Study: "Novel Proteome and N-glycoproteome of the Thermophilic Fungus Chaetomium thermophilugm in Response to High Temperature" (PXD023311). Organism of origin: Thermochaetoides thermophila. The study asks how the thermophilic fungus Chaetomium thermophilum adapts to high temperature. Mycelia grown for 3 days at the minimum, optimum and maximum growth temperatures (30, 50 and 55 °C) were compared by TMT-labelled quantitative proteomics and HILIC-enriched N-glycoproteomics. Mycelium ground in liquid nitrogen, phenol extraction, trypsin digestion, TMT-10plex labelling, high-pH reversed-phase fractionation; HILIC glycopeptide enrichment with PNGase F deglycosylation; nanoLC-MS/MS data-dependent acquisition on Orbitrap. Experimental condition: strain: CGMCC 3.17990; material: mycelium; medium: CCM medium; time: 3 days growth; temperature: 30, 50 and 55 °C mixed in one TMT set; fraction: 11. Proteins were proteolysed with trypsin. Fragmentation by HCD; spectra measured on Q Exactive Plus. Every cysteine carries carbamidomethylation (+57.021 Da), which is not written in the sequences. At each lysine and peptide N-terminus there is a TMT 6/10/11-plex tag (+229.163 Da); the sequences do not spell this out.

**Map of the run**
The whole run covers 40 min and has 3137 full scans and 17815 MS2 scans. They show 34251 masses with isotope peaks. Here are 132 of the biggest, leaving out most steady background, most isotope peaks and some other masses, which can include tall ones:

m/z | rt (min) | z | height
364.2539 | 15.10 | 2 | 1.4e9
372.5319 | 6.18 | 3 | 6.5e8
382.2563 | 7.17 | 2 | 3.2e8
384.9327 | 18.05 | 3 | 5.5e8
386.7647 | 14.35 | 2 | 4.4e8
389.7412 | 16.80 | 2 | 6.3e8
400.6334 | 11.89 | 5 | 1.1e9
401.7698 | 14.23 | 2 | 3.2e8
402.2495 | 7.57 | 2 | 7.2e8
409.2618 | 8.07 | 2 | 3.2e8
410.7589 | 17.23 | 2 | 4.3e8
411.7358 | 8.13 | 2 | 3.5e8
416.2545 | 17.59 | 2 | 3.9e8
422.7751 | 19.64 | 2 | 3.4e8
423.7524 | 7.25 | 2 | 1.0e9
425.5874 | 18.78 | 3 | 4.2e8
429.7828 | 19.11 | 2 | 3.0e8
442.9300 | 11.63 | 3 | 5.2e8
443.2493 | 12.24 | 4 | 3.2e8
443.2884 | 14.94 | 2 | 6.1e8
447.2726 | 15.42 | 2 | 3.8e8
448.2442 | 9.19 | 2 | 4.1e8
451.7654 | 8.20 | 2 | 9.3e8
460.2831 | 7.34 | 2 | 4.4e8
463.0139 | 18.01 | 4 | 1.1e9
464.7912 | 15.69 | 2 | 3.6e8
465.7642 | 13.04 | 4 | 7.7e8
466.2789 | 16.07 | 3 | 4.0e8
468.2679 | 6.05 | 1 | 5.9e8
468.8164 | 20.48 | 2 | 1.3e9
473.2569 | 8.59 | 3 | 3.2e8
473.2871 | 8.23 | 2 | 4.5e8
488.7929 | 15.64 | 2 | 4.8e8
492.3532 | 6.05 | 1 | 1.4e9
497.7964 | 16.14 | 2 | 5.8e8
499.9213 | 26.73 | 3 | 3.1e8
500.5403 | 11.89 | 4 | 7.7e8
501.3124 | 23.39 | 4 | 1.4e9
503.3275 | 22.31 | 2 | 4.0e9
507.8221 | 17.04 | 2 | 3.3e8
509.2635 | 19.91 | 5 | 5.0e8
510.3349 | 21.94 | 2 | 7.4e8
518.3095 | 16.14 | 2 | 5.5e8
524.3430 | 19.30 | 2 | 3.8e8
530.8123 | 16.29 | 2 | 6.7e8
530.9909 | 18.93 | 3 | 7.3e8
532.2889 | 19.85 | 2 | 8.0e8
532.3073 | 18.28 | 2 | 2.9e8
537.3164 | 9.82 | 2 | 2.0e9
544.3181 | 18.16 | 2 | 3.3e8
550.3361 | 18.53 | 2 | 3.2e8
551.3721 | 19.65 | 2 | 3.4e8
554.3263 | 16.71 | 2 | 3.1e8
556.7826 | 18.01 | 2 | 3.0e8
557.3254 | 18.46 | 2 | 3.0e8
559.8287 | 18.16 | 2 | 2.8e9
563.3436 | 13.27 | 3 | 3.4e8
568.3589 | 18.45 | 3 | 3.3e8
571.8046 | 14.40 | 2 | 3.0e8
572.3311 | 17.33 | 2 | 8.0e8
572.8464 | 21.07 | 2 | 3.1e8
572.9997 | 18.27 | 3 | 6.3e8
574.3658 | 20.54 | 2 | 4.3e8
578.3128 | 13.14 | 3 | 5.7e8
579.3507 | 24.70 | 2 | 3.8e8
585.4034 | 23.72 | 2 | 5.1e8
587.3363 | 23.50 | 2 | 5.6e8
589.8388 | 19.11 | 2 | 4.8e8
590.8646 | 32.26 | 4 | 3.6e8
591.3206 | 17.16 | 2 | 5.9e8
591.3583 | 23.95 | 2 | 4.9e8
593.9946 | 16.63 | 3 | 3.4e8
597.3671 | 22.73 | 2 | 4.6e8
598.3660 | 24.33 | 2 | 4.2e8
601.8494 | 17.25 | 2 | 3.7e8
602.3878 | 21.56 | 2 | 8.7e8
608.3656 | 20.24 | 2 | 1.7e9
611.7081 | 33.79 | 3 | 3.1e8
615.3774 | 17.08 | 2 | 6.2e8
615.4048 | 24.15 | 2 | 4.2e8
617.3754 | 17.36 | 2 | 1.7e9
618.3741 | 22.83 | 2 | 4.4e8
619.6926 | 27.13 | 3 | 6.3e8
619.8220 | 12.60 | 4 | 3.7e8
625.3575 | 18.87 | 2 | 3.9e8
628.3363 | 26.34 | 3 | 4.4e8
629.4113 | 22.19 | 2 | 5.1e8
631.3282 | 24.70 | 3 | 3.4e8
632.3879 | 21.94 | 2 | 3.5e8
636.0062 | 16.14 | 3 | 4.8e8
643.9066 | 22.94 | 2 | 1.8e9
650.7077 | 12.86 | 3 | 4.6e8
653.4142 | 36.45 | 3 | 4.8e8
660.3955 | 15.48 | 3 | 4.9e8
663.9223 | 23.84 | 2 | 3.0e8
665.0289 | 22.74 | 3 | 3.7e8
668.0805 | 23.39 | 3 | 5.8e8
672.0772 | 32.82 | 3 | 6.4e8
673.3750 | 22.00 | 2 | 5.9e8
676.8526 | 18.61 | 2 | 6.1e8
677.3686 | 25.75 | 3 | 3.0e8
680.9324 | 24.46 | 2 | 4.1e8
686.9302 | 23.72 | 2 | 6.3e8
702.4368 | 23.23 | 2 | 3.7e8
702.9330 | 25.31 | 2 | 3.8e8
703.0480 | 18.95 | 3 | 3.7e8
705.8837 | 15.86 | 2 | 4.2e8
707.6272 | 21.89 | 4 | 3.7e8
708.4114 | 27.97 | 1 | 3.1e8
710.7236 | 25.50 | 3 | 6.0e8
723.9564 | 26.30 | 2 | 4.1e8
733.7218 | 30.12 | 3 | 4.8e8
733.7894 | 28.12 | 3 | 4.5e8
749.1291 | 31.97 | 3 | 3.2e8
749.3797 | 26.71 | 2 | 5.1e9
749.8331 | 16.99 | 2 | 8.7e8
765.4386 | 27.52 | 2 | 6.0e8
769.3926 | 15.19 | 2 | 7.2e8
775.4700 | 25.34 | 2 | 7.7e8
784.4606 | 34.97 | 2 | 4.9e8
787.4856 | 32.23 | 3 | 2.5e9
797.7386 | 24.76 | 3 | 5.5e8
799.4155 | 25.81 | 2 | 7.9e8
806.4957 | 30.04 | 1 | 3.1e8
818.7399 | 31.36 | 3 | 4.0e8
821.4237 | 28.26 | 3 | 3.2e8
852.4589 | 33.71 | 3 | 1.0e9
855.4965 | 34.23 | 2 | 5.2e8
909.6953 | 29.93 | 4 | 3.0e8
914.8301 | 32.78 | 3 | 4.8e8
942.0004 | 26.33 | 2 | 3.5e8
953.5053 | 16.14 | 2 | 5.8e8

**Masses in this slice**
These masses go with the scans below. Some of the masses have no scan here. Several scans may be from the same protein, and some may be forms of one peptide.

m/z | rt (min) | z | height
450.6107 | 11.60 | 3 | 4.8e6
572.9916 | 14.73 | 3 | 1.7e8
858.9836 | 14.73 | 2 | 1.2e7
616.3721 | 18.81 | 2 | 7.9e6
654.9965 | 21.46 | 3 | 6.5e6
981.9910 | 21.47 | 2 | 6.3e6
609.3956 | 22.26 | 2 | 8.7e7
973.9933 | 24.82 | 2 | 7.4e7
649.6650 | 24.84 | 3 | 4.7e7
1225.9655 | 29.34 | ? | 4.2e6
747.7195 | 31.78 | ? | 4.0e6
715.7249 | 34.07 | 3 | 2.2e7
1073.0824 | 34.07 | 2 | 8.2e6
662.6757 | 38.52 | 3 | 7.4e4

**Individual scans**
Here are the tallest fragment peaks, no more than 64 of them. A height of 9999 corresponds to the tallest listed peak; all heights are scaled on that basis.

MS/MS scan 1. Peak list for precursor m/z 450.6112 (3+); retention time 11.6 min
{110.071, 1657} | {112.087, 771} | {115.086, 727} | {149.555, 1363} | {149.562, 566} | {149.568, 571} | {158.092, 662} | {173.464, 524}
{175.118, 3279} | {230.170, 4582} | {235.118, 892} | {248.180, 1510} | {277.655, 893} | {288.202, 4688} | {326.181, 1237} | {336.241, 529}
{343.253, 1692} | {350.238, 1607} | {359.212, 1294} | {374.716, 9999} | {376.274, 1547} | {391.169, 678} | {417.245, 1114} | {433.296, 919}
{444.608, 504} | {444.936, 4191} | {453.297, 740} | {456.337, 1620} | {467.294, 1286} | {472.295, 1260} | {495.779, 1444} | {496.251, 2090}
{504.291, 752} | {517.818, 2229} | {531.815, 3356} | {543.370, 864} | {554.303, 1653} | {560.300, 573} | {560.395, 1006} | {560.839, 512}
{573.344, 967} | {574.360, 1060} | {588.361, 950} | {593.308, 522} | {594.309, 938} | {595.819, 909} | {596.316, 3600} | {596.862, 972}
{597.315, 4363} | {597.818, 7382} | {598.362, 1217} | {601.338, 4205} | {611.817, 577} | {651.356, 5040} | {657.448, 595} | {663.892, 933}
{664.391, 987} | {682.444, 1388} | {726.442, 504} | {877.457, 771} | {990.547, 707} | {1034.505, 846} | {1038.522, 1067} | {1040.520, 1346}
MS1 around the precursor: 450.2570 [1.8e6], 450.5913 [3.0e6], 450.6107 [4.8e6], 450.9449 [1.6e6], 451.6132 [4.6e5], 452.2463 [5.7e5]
What each peak is: 110.071 H immonium, 112.087 R-NH3 immonium, 158.092 y1-NH3, 175.118 y1, 230.170 whole tag, 277.655 y4^2+, 288.202 y2, 326.181 y5^2+, 343.253 b1, 350.238 b4^2+, 417.245 y3, 444.608 parent-H2O^3+, 444.936 parent-NH3^3+, 456.337 b2, 467.294 b6^2+, 495.779 y8-NH3^2+, 504.291 y8^2+, 531.815 b7^2+, 543.370 b3, 554.303 y4, 588.361 b8^2+, 651.356 y5, 682.444 b4-NH3, 877.457 y7-NH3, 990.547 y8-NH3
Match: LLSRPHELR [very high]
Protein: Putative ubiquitin fusion degradation protein (CTHT_0001560, G0RZ35, Chaetomium thermophilum)

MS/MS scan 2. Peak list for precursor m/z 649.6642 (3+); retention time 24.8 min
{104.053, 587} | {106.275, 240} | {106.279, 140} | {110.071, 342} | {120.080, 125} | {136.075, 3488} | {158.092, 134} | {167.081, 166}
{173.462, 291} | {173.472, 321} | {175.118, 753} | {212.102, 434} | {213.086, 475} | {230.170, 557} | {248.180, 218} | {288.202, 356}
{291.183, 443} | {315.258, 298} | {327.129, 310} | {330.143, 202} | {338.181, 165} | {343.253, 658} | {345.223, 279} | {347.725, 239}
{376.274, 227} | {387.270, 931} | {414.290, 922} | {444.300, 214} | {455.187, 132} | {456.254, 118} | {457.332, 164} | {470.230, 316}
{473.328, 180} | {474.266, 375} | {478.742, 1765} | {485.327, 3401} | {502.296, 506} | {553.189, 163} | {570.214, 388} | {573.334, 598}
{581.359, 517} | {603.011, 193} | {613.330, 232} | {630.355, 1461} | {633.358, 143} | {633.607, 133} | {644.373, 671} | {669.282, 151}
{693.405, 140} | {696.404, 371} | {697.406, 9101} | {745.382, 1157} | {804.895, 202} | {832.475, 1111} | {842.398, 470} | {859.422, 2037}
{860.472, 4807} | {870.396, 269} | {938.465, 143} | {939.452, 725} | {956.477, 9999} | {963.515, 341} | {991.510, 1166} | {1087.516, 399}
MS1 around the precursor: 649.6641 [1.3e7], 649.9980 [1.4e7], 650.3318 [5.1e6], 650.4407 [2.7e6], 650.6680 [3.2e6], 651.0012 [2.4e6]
What each peak is: 104.053 M immonium, 136.075 Y immonium, 158.092 y1-NH3, 175.118 y1, 212.102 int(PN), 213.086 int(PD), 230.170 whole tag, 288.202 y2, 315.258 a1, 327.129 int(PND), 343.253 b1, 387.270 y3, 414.290 b2, 455.187 int(PNDQ), 457.332 a3, 470.230 y8-NH3^2+, 478.742 y8^2+, 485.327 b3, 502.296 y4, 570.214 int(PNDQD), 613.330 y5-NH3, 630.355 y5, 669.282 int(PNDQDV), 697.406 b5, 745.382 y6, 832.475 a6, 842.398 y7-NH3, 859.422 y7, 860.472 b6, 938.465 y8-H2O, 939.452 y8-NH3, 956.477 y8, 963.515 a7, 991.510 b7, 1087.516 y9
Match: IAAPDYMPNDQDVLR [very high]
Protein: Uncharacterized protein (CTHT_0022920, G0S4I2, Chaetomium thermophilum)

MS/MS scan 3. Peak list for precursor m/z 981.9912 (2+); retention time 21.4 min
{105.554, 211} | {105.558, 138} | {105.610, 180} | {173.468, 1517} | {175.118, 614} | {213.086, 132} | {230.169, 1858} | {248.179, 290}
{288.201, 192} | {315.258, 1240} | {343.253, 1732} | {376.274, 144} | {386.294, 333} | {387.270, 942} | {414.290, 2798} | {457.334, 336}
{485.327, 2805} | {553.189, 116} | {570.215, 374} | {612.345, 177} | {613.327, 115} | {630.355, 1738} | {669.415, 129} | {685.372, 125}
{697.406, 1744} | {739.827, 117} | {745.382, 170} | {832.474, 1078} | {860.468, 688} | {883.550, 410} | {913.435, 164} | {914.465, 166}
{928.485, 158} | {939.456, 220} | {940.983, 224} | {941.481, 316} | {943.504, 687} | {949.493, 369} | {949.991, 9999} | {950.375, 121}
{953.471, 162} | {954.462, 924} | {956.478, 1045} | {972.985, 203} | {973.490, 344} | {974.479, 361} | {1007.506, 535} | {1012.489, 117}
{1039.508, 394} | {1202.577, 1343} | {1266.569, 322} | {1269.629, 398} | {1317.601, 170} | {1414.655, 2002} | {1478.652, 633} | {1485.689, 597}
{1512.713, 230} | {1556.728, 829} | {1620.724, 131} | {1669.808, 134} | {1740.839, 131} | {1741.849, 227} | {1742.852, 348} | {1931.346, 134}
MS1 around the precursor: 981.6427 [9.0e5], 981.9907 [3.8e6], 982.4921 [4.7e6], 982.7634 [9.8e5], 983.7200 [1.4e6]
Compared with scan 2, the neutral mass is about 16.00 Da heavier. Recurring here: scan 2's b5, b6, y1, y2, y3, y5, y6 and y8. Shifted by that mass: that scan's b7 to 1007.506.
What each peak is: 175.118 y1, 213.086 int(PD), 230.169 whole tag, 288.201 y2, 315.258 a1, 343.253 b1, 386.294 a2, 387.270 y3, 414.290 b2, 457.334 a3, 485.327 b3, 570.215 int(PNDQD), 612.345 y5-H2O, 613.327 y5-NH3, 630.355 y5, 669.415 a5, 697.406 b5, 739.827 y12^2+, 745.382 y6, 832.474 a6, 860.468 b6, 939.456 y8-NH3, 943.504 b7-CH4SO, 949.991 parent-CH4SO^2+, 956.478 y8, 972.985 parent-H2O^2+, 973.490 parent-H2O^2+ isotope, 1007.506 b7, 1039.508 y9-CH4SO, 1202.577 y10-CH4SO, 1266.569 y10, 1269.629 b10-CH4SO, 1317.601 y11-CH4SO, 1414.655 y12-CH4SO, 1478.652 y12, 1485.689 y13-CH4SO, 1512.713 b12-CH4SO, 1556.728 y14-CH4SO, 1620.724 y14
Match: IAAPDYM[Oxidation]PNDQDVLR [very high]
Protein: Uncharacterized protein (CTHT_0022920, G0S4I2, Chaetomium thermophilum)

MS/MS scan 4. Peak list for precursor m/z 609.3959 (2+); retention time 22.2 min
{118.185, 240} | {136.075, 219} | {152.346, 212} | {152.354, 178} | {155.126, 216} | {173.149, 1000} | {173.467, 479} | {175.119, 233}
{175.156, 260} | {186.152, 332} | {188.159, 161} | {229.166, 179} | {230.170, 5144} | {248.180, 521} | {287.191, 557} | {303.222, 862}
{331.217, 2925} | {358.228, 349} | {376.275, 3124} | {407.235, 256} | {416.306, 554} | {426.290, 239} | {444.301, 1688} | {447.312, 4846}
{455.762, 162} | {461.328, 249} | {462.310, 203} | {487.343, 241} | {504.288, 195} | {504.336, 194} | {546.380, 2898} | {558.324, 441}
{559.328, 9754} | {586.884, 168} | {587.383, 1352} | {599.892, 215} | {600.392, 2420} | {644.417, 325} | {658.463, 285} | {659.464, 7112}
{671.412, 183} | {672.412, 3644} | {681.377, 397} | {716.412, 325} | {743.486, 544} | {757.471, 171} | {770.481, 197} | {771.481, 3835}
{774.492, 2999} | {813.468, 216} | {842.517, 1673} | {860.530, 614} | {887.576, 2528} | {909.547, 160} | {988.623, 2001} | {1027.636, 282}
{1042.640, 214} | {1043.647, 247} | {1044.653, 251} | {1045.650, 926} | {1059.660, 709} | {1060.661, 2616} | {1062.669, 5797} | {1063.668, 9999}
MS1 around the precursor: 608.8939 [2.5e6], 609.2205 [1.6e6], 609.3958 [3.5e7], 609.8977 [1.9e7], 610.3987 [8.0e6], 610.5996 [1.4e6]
What each peak is: 230.170 whole tag, 303.222 a1, 331.217 b1, 376.275 y1, 416.306 a2, 426.290 b2-H2O, 444.301 b2, 447.312 y2, 546.380 y3, 559.328 b3, 600.392 parent-H2O^2+, 644.417 a4, 659.464 y4, 672.412 b4, 743.486 a5, 757.471 y5-NH3, 771.481 b5, 774.492 y5, 842.517 b6, 887.576 y6
Match: TLDLVAK [very high]
Protein: Dehydrogenase-like protein (CTHT_0028640, G0S7S4, Chaetomium thermophilum)

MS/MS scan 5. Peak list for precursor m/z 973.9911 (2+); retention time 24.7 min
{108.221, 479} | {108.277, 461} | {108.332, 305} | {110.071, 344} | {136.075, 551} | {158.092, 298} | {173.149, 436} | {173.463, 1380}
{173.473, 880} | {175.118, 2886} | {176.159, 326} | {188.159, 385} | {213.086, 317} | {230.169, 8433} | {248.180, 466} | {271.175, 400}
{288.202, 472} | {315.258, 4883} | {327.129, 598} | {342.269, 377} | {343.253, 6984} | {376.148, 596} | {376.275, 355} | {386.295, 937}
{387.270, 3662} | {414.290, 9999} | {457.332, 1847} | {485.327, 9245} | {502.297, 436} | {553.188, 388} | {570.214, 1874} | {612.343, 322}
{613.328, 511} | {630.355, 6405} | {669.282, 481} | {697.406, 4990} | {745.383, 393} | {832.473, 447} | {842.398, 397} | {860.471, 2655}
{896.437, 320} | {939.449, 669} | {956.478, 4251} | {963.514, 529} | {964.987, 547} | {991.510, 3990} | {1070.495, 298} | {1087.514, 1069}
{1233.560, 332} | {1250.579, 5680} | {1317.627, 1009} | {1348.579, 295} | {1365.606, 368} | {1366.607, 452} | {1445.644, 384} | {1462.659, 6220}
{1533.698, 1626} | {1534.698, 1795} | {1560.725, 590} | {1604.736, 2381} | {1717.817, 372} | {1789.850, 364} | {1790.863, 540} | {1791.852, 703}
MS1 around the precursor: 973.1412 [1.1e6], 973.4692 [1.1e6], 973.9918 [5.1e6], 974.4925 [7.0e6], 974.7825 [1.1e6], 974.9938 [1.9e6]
The same neutral mass as scan 2, at another charge and at about the same time. Recurring here: scan 2's y1, y2, y3, y4, y5, y6, y8 and y9.
What each peak is: 136.075 Y immonium, 158.092 y1-NH3, 175.118 y1, 213.086 int(PD), 230.169 whole tag, 271.175 y2-NH3, 288.202 y2, 315.258 a1, 327.129 int(PND), 343.253 b1, 376.148 int(PDY), 386.295 a2, 387.270 y3, 414.290 b2, 457.332 a3, 485.327 b3, 502.297 y4, 570.214 int(PNDQD), 612.343 y5-H2O, 613.328 y5-NH3, 630.355 y5, 669.282 int(PNDQDV), 697.406 b5, 745.383 y6, 832.473 a6, 842.398 y7-NH3, 860.471 b6, 939.449 y8-NH3, 956.478 y8, 963.514 a7, 964.987 parent-H2O^2+, 991.510 b7, 1070.495 y9-NH3, 1087.514 y9, 1233.560 y10-NH3, 1250.579 y10, 1317.627 b10, 1348.579 y11-NH3, 1365.606 y11, 1366.607 y11 isotope, 1445.644 y12-NH3, 1462.659 y12, 1533.698 y13, 1534.698 y13 isotope, 1560.725 b12, 1604.736 y14
Match: IAAPDYMPNDQDVLR [very high]
Protein: Uncharacterized protein (CTHT_0022920, G0S4I2, Chaetomium thermophilum)

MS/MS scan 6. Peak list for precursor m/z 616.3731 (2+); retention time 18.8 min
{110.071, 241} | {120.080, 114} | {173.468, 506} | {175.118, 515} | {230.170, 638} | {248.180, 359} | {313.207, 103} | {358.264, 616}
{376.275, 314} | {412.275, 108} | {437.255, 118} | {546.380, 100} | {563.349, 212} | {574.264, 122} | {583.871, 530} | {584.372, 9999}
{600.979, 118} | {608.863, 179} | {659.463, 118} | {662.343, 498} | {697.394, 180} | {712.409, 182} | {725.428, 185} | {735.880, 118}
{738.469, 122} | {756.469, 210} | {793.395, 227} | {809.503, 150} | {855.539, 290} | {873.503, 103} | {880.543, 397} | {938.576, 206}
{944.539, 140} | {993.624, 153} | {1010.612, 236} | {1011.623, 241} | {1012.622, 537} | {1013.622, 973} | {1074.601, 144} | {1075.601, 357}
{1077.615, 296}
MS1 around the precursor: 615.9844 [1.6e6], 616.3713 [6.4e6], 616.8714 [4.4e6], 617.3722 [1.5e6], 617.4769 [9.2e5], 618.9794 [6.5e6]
What each peak is: 175.118 y1, 230.170 whole tag, 412.275 b2-CH4SO, 584.372 parent-CH4SO^2+, 738.469 b5-CH4SO, 756.469 y7, 809.503 b6-CH4SO, 855.539 y8, 873.503 b6, 880.543 b7-CH4SO, 944.539 b7, 993.624 b8-CH4SO
Match: M[Oxidation]VVLNAAIR [high]
Protein: Dehydrogenase-like protein (CTHT_0028640, G0S7S4, Chaetomium thermophilum)

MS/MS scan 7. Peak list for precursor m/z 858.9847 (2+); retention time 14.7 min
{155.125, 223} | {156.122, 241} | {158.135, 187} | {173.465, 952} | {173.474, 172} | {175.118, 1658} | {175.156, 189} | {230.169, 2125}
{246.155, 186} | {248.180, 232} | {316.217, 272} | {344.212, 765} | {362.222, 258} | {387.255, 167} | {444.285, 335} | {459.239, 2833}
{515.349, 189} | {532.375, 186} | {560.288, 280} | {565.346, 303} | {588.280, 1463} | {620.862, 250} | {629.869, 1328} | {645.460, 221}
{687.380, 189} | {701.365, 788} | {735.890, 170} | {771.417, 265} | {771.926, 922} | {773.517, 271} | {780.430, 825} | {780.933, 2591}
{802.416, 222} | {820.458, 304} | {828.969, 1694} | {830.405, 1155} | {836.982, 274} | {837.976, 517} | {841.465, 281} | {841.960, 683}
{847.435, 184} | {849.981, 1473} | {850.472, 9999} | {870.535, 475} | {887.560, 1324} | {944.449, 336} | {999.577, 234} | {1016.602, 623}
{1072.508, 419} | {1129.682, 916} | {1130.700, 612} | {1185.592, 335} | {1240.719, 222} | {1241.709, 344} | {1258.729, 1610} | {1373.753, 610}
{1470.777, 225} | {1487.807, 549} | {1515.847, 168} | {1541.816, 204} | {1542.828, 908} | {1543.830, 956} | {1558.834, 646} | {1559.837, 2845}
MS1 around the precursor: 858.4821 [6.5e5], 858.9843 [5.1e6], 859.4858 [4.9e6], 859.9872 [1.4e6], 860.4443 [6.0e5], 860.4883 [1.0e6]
What each peak is: 175.118 y1, 230.169 whole tag, 316.217 a1, 344.212 b1, 444.285 y5^2+, 459.239 b2, 515.349 y2-NH3, 532.375 y2, 560.288 a3, 565.346 y7^2+, 588.280 b3, 620.862 y8-H2O^2+, 629.869 y8^2+, 645.460 y3, 687.380 y9^2+, 701.365 b4, 771.926 b9^2+, 773.517 y4, 802.416 a5, 830.405 b5, 849.981 parent-H2O^2+, 850.472 parent-NH3^2+, 870.535 y5-NH3, 887.560 y5, 944.449 b6, 999.577 y6-NH3, 1016.602 y6, 1072.508 b7, 1129.682 y7, 1185.592 b8, 1240.719 y8-H2O, 1241.709 y8-NH3, 1258.729 y8, 1373.753 y9
Match: NDEIENQLKR [very high]
Protein: Uncharacterized protein (CTHT_0022920, G0S4I2, Chaetomium thermophilum)

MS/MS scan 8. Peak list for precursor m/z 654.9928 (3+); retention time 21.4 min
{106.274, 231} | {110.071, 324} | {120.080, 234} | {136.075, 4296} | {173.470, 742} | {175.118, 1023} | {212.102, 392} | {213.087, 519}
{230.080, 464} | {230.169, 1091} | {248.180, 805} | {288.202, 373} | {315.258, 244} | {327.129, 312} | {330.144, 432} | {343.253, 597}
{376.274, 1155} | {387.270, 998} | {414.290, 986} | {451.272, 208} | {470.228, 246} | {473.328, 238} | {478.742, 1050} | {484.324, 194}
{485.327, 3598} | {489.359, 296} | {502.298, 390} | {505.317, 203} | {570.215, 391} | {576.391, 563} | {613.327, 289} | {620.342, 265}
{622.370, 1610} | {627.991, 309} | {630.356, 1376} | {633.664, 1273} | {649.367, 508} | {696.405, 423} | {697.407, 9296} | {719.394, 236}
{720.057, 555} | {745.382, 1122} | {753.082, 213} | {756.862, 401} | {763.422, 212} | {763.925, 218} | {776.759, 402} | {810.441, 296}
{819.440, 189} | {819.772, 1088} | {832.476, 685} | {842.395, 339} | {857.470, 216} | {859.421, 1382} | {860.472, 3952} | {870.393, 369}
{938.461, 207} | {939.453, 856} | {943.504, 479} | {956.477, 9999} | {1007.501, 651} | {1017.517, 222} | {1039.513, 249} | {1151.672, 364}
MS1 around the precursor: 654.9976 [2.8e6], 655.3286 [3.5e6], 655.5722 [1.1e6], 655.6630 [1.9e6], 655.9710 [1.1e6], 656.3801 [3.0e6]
Same neutral mass as scan 3, at another charge and at about the same time. The peaks in common include scan 3's b6, b7, y1, y2, y3, y5, y6 and y8.
What each peak is: 136.075 Y immonium, 175.118 y1, 212.102 int(PN), 213.087 int(PD), 230.169 whole tag, 288.202 y2, 315.258 a1, 327.129 int(PND), 343.253 b1, 387.270 y3, 414.290 b2, 470.228 y8-NH3^2+, 478.742 y8^2+, 485.327 b3, 502.298 y4, 570.215 int(PNDQD), 613.327 y5-NH3, 630.356 y5, 633.664 parent-CH4SO^3+, 697.407 b5, 745.382 y6, 832.476 a6, 842.395 y7-NH3, 859.421 y7, 860.472 b6, 938.461 y8-H2O, 939.453 y8-NH3, 943.504 b7-CH4SO, 956.477 y8, 1007.501 b7, 1039.513 y9-CH4SO
Match: IAAPDYM[Oxidation]PNDQDVLR [high]
Protein: Uncharacterized protein (CTHT_0022920, G0S4I2, Chaetomium thermophilum)

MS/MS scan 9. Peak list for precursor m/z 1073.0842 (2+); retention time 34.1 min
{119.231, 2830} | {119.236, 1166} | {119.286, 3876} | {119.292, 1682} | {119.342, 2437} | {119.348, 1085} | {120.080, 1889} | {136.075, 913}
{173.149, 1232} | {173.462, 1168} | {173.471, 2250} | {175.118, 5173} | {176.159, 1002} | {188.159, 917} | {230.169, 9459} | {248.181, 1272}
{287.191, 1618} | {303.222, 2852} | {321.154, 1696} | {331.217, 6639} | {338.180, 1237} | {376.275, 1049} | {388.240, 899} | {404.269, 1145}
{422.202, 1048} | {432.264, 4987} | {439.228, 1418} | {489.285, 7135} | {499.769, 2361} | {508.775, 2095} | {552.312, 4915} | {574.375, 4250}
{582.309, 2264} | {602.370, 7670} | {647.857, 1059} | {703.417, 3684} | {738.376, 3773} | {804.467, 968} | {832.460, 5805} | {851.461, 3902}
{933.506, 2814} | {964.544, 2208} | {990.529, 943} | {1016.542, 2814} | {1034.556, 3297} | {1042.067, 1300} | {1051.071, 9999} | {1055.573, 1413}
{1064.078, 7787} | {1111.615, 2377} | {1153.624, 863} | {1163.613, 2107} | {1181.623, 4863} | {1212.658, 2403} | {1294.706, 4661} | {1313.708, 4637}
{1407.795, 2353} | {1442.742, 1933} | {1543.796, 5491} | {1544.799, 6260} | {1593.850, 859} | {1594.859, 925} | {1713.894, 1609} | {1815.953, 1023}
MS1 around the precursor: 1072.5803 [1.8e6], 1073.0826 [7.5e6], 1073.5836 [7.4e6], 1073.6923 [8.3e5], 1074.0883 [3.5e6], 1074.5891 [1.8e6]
What each peak is: 120.080 F immonium, 136.075 Y immonium, 175.118 y1, 230.169 whole tag, 303.222 a1, 321.154 y2-NH3, 331.217 b1, 338.180 y2, 404.269 a2, 422.202 y3-NH3, 432.264 b2, 439.228 y3, 489.285 b3, 552.312 y4, 574.375 a4, 602.370 b4, 703.417 b5, 738.376 y6, 804.467 a6, 832.460 b6, 851.461 y7, 933.506 b7, 964.544 y8, 1016.542 b8-H2O, 1034.556 b8, 1064.078 parent-H2O^2+, 1111.615 y9, 1153.624 a9, 1163.613 b9-H2O, 1181.623 b9, 1212.658 y10, 1294.706 b10, 1313.708 y11, 1407.795 b11, 1442.742 y12, 1543.796 y13, 1544.799 y13 isotope, 1593.850 b13, 1594.859 b13 isotope, 1713.894 y15
Match: TTGITETTFIIGELTYR [very high]
Protein: Uncharacterized protein (CTHT_0022920, G0S4I2, Chaetomium thermophilum)

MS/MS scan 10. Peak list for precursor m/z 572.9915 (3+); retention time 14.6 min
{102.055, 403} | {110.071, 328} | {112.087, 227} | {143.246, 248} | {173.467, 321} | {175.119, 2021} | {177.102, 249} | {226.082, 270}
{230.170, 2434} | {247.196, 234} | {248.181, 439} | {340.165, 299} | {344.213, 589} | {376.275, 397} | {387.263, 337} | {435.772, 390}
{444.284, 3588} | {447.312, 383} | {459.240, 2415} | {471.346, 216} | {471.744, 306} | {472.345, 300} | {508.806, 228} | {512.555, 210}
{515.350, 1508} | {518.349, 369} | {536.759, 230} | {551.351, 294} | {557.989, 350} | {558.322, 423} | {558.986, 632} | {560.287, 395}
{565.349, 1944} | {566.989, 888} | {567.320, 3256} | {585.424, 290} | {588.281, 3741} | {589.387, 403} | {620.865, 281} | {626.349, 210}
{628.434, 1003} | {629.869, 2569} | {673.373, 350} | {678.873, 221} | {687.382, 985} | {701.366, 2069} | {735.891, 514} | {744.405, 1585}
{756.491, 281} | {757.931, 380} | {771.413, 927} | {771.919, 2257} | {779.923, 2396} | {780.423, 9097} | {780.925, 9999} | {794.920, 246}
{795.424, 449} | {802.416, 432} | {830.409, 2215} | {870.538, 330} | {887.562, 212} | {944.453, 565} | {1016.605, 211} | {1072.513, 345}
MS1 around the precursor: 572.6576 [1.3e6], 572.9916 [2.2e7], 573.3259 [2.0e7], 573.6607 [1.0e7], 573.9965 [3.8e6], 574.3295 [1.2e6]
The same neutral mass as scan 7, in a different charge state and at about the same time. Shared peaks include scan 7's b7, y1, y5, y5^2+, y6, y7^2+, y8^2+ and y9^2+.
What each peak is: 102.055 E immonium, 112.087 R-NH3 immonium, 175.119 y1, 230.170 whole tag, 344.213 b1, 387.263 y4^2+, 435.772 y5-NH3^2+, 444.284 y5^2+, 459.240 b2, 471.346 int(LK), 508.806 y6^2+, 515.350 y2-NH3, 560.287 a3, 565.349 y7^2+, 566.989 parent-H2O^3+, 567.320 parent-NH3^3+, 588.281 b3, 620.865 y8-H2O^2+, 628.434 y3-NH3, 629.869 y8^2+, 673.373 a4, 678.873 y9-NH3^2+, 687.382 y9^2+, 701.366 b4, 756.491 y4-NH3, 802.416 a5, 830.409 b5, 870.538 y5-NH3, 887.562 y5, 944.453 b6, 1016.605 y6, 1072.513 b7
Match: NDEIENQLKR [very high]
Protein: Uncharacterized protein (CTHT_0022920, G0S4I2, Chaetomium thermophilum)

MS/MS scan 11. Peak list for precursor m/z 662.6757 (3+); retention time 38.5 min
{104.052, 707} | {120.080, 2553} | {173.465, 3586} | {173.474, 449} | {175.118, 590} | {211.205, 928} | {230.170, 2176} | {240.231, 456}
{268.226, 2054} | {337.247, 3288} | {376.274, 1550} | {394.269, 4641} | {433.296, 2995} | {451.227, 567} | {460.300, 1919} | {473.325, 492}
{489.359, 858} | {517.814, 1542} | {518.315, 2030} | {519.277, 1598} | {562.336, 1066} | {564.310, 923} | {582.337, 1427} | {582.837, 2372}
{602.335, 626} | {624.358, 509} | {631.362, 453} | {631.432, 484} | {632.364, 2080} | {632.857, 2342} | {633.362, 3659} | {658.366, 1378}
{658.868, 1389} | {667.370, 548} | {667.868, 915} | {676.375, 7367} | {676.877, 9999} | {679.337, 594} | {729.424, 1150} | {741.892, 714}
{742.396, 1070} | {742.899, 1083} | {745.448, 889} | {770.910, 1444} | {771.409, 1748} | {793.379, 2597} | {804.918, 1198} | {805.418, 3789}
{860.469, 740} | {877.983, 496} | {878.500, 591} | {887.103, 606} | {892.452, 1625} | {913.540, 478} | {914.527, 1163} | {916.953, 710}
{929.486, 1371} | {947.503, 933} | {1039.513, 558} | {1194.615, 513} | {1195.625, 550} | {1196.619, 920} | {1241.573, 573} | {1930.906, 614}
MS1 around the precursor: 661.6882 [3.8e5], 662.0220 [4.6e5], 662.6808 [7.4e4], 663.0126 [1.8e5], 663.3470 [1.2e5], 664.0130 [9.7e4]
What each peak is: 104.052 M immonium, 230.170 whole tag, 376.274 y1, 433.296 y2, 460.300 y4^2+, 517.814 y5^2+, 562.336 y3, 582.337 y6^2+, 602.335 int(EDK), 632.857 y7^2+, 667.370 y8-H2O^2+, 676.375 y8^2+, 676.877 y8^2+ isotope, 741.892 y9^2+, 742.396 y9^2+ isotope, 742.899 y9^2+ 2nd isotope
Match: GCGMSTEDKEGK [very high]
Protein: Uncharacterized protein (CTHT_0022920, G0S4I2, Chaetomium thermophilum)

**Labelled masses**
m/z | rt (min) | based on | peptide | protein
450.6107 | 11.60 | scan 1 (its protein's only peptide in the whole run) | LLSRPHELR | Putative ubiquitin fusion degradation protein (G0RZ35) (rests on one peptide)
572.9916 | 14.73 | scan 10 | NDEIENQLKR | Uncharacterized protein (G0S4I2)
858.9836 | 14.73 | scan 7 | NDEIENQLKR | Uncharacterized protein (G0S4I2)
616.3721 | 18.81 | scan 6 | M[Oxidation]VVLNAAIR | Dehydrogenase-like protein (G0S7S4)
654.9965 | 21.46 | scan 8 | IAAPDYM[Oxidation]PNDQDVLR | Uncharacterized protein (G0S4I2)
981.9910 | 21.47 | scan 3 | IAAPDYM[Oxidation]PNDQDVLR | Uncharacterized protein (G0S4I2)
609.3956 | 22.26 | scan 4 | TLDLVAK | Dehydrogenase-like protein (G0S7S4)
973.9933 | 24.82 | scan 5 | IAAPDYMPNDQDVLR | Uncharacterized protein (G0S4I2)
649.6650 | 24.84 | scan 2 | IAAPDYMPNDQDVLR | Uncharacterized protein (G0S4I2)
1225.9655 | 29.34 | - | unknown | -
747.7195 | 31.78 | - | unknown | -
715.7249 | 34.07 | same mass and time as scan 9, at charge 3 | TTGITETTFIIGELTYR | Uncharacterized protein (G0S4I2)
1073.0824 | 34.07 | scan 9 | TTGITETTFIIGELTYR | Uncharacterized protein (G0S4I2)
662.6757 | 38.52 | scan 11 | GCGMSTEDKEGK | Uncharacterized protein (G0S4I2)

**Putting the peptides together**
- Scans 2, 3, 5, 7, 8, 9, 10 and 11: 4 peptides of Uncharacterized protein (CTHT_0022920, G0S4I2, Chaetomium thermophilum). These scans cover residues 2-13, 16-25, 162-176 and 181-197 of its 353 residues.
- Scans 4 and 6: 2 peptides of Dehydrogenase-like protein (CTHT_0028640, G0S7S4, Chaetomium thermophilum). These scans cover residues 20-26 and 328-336 of its 454 residues.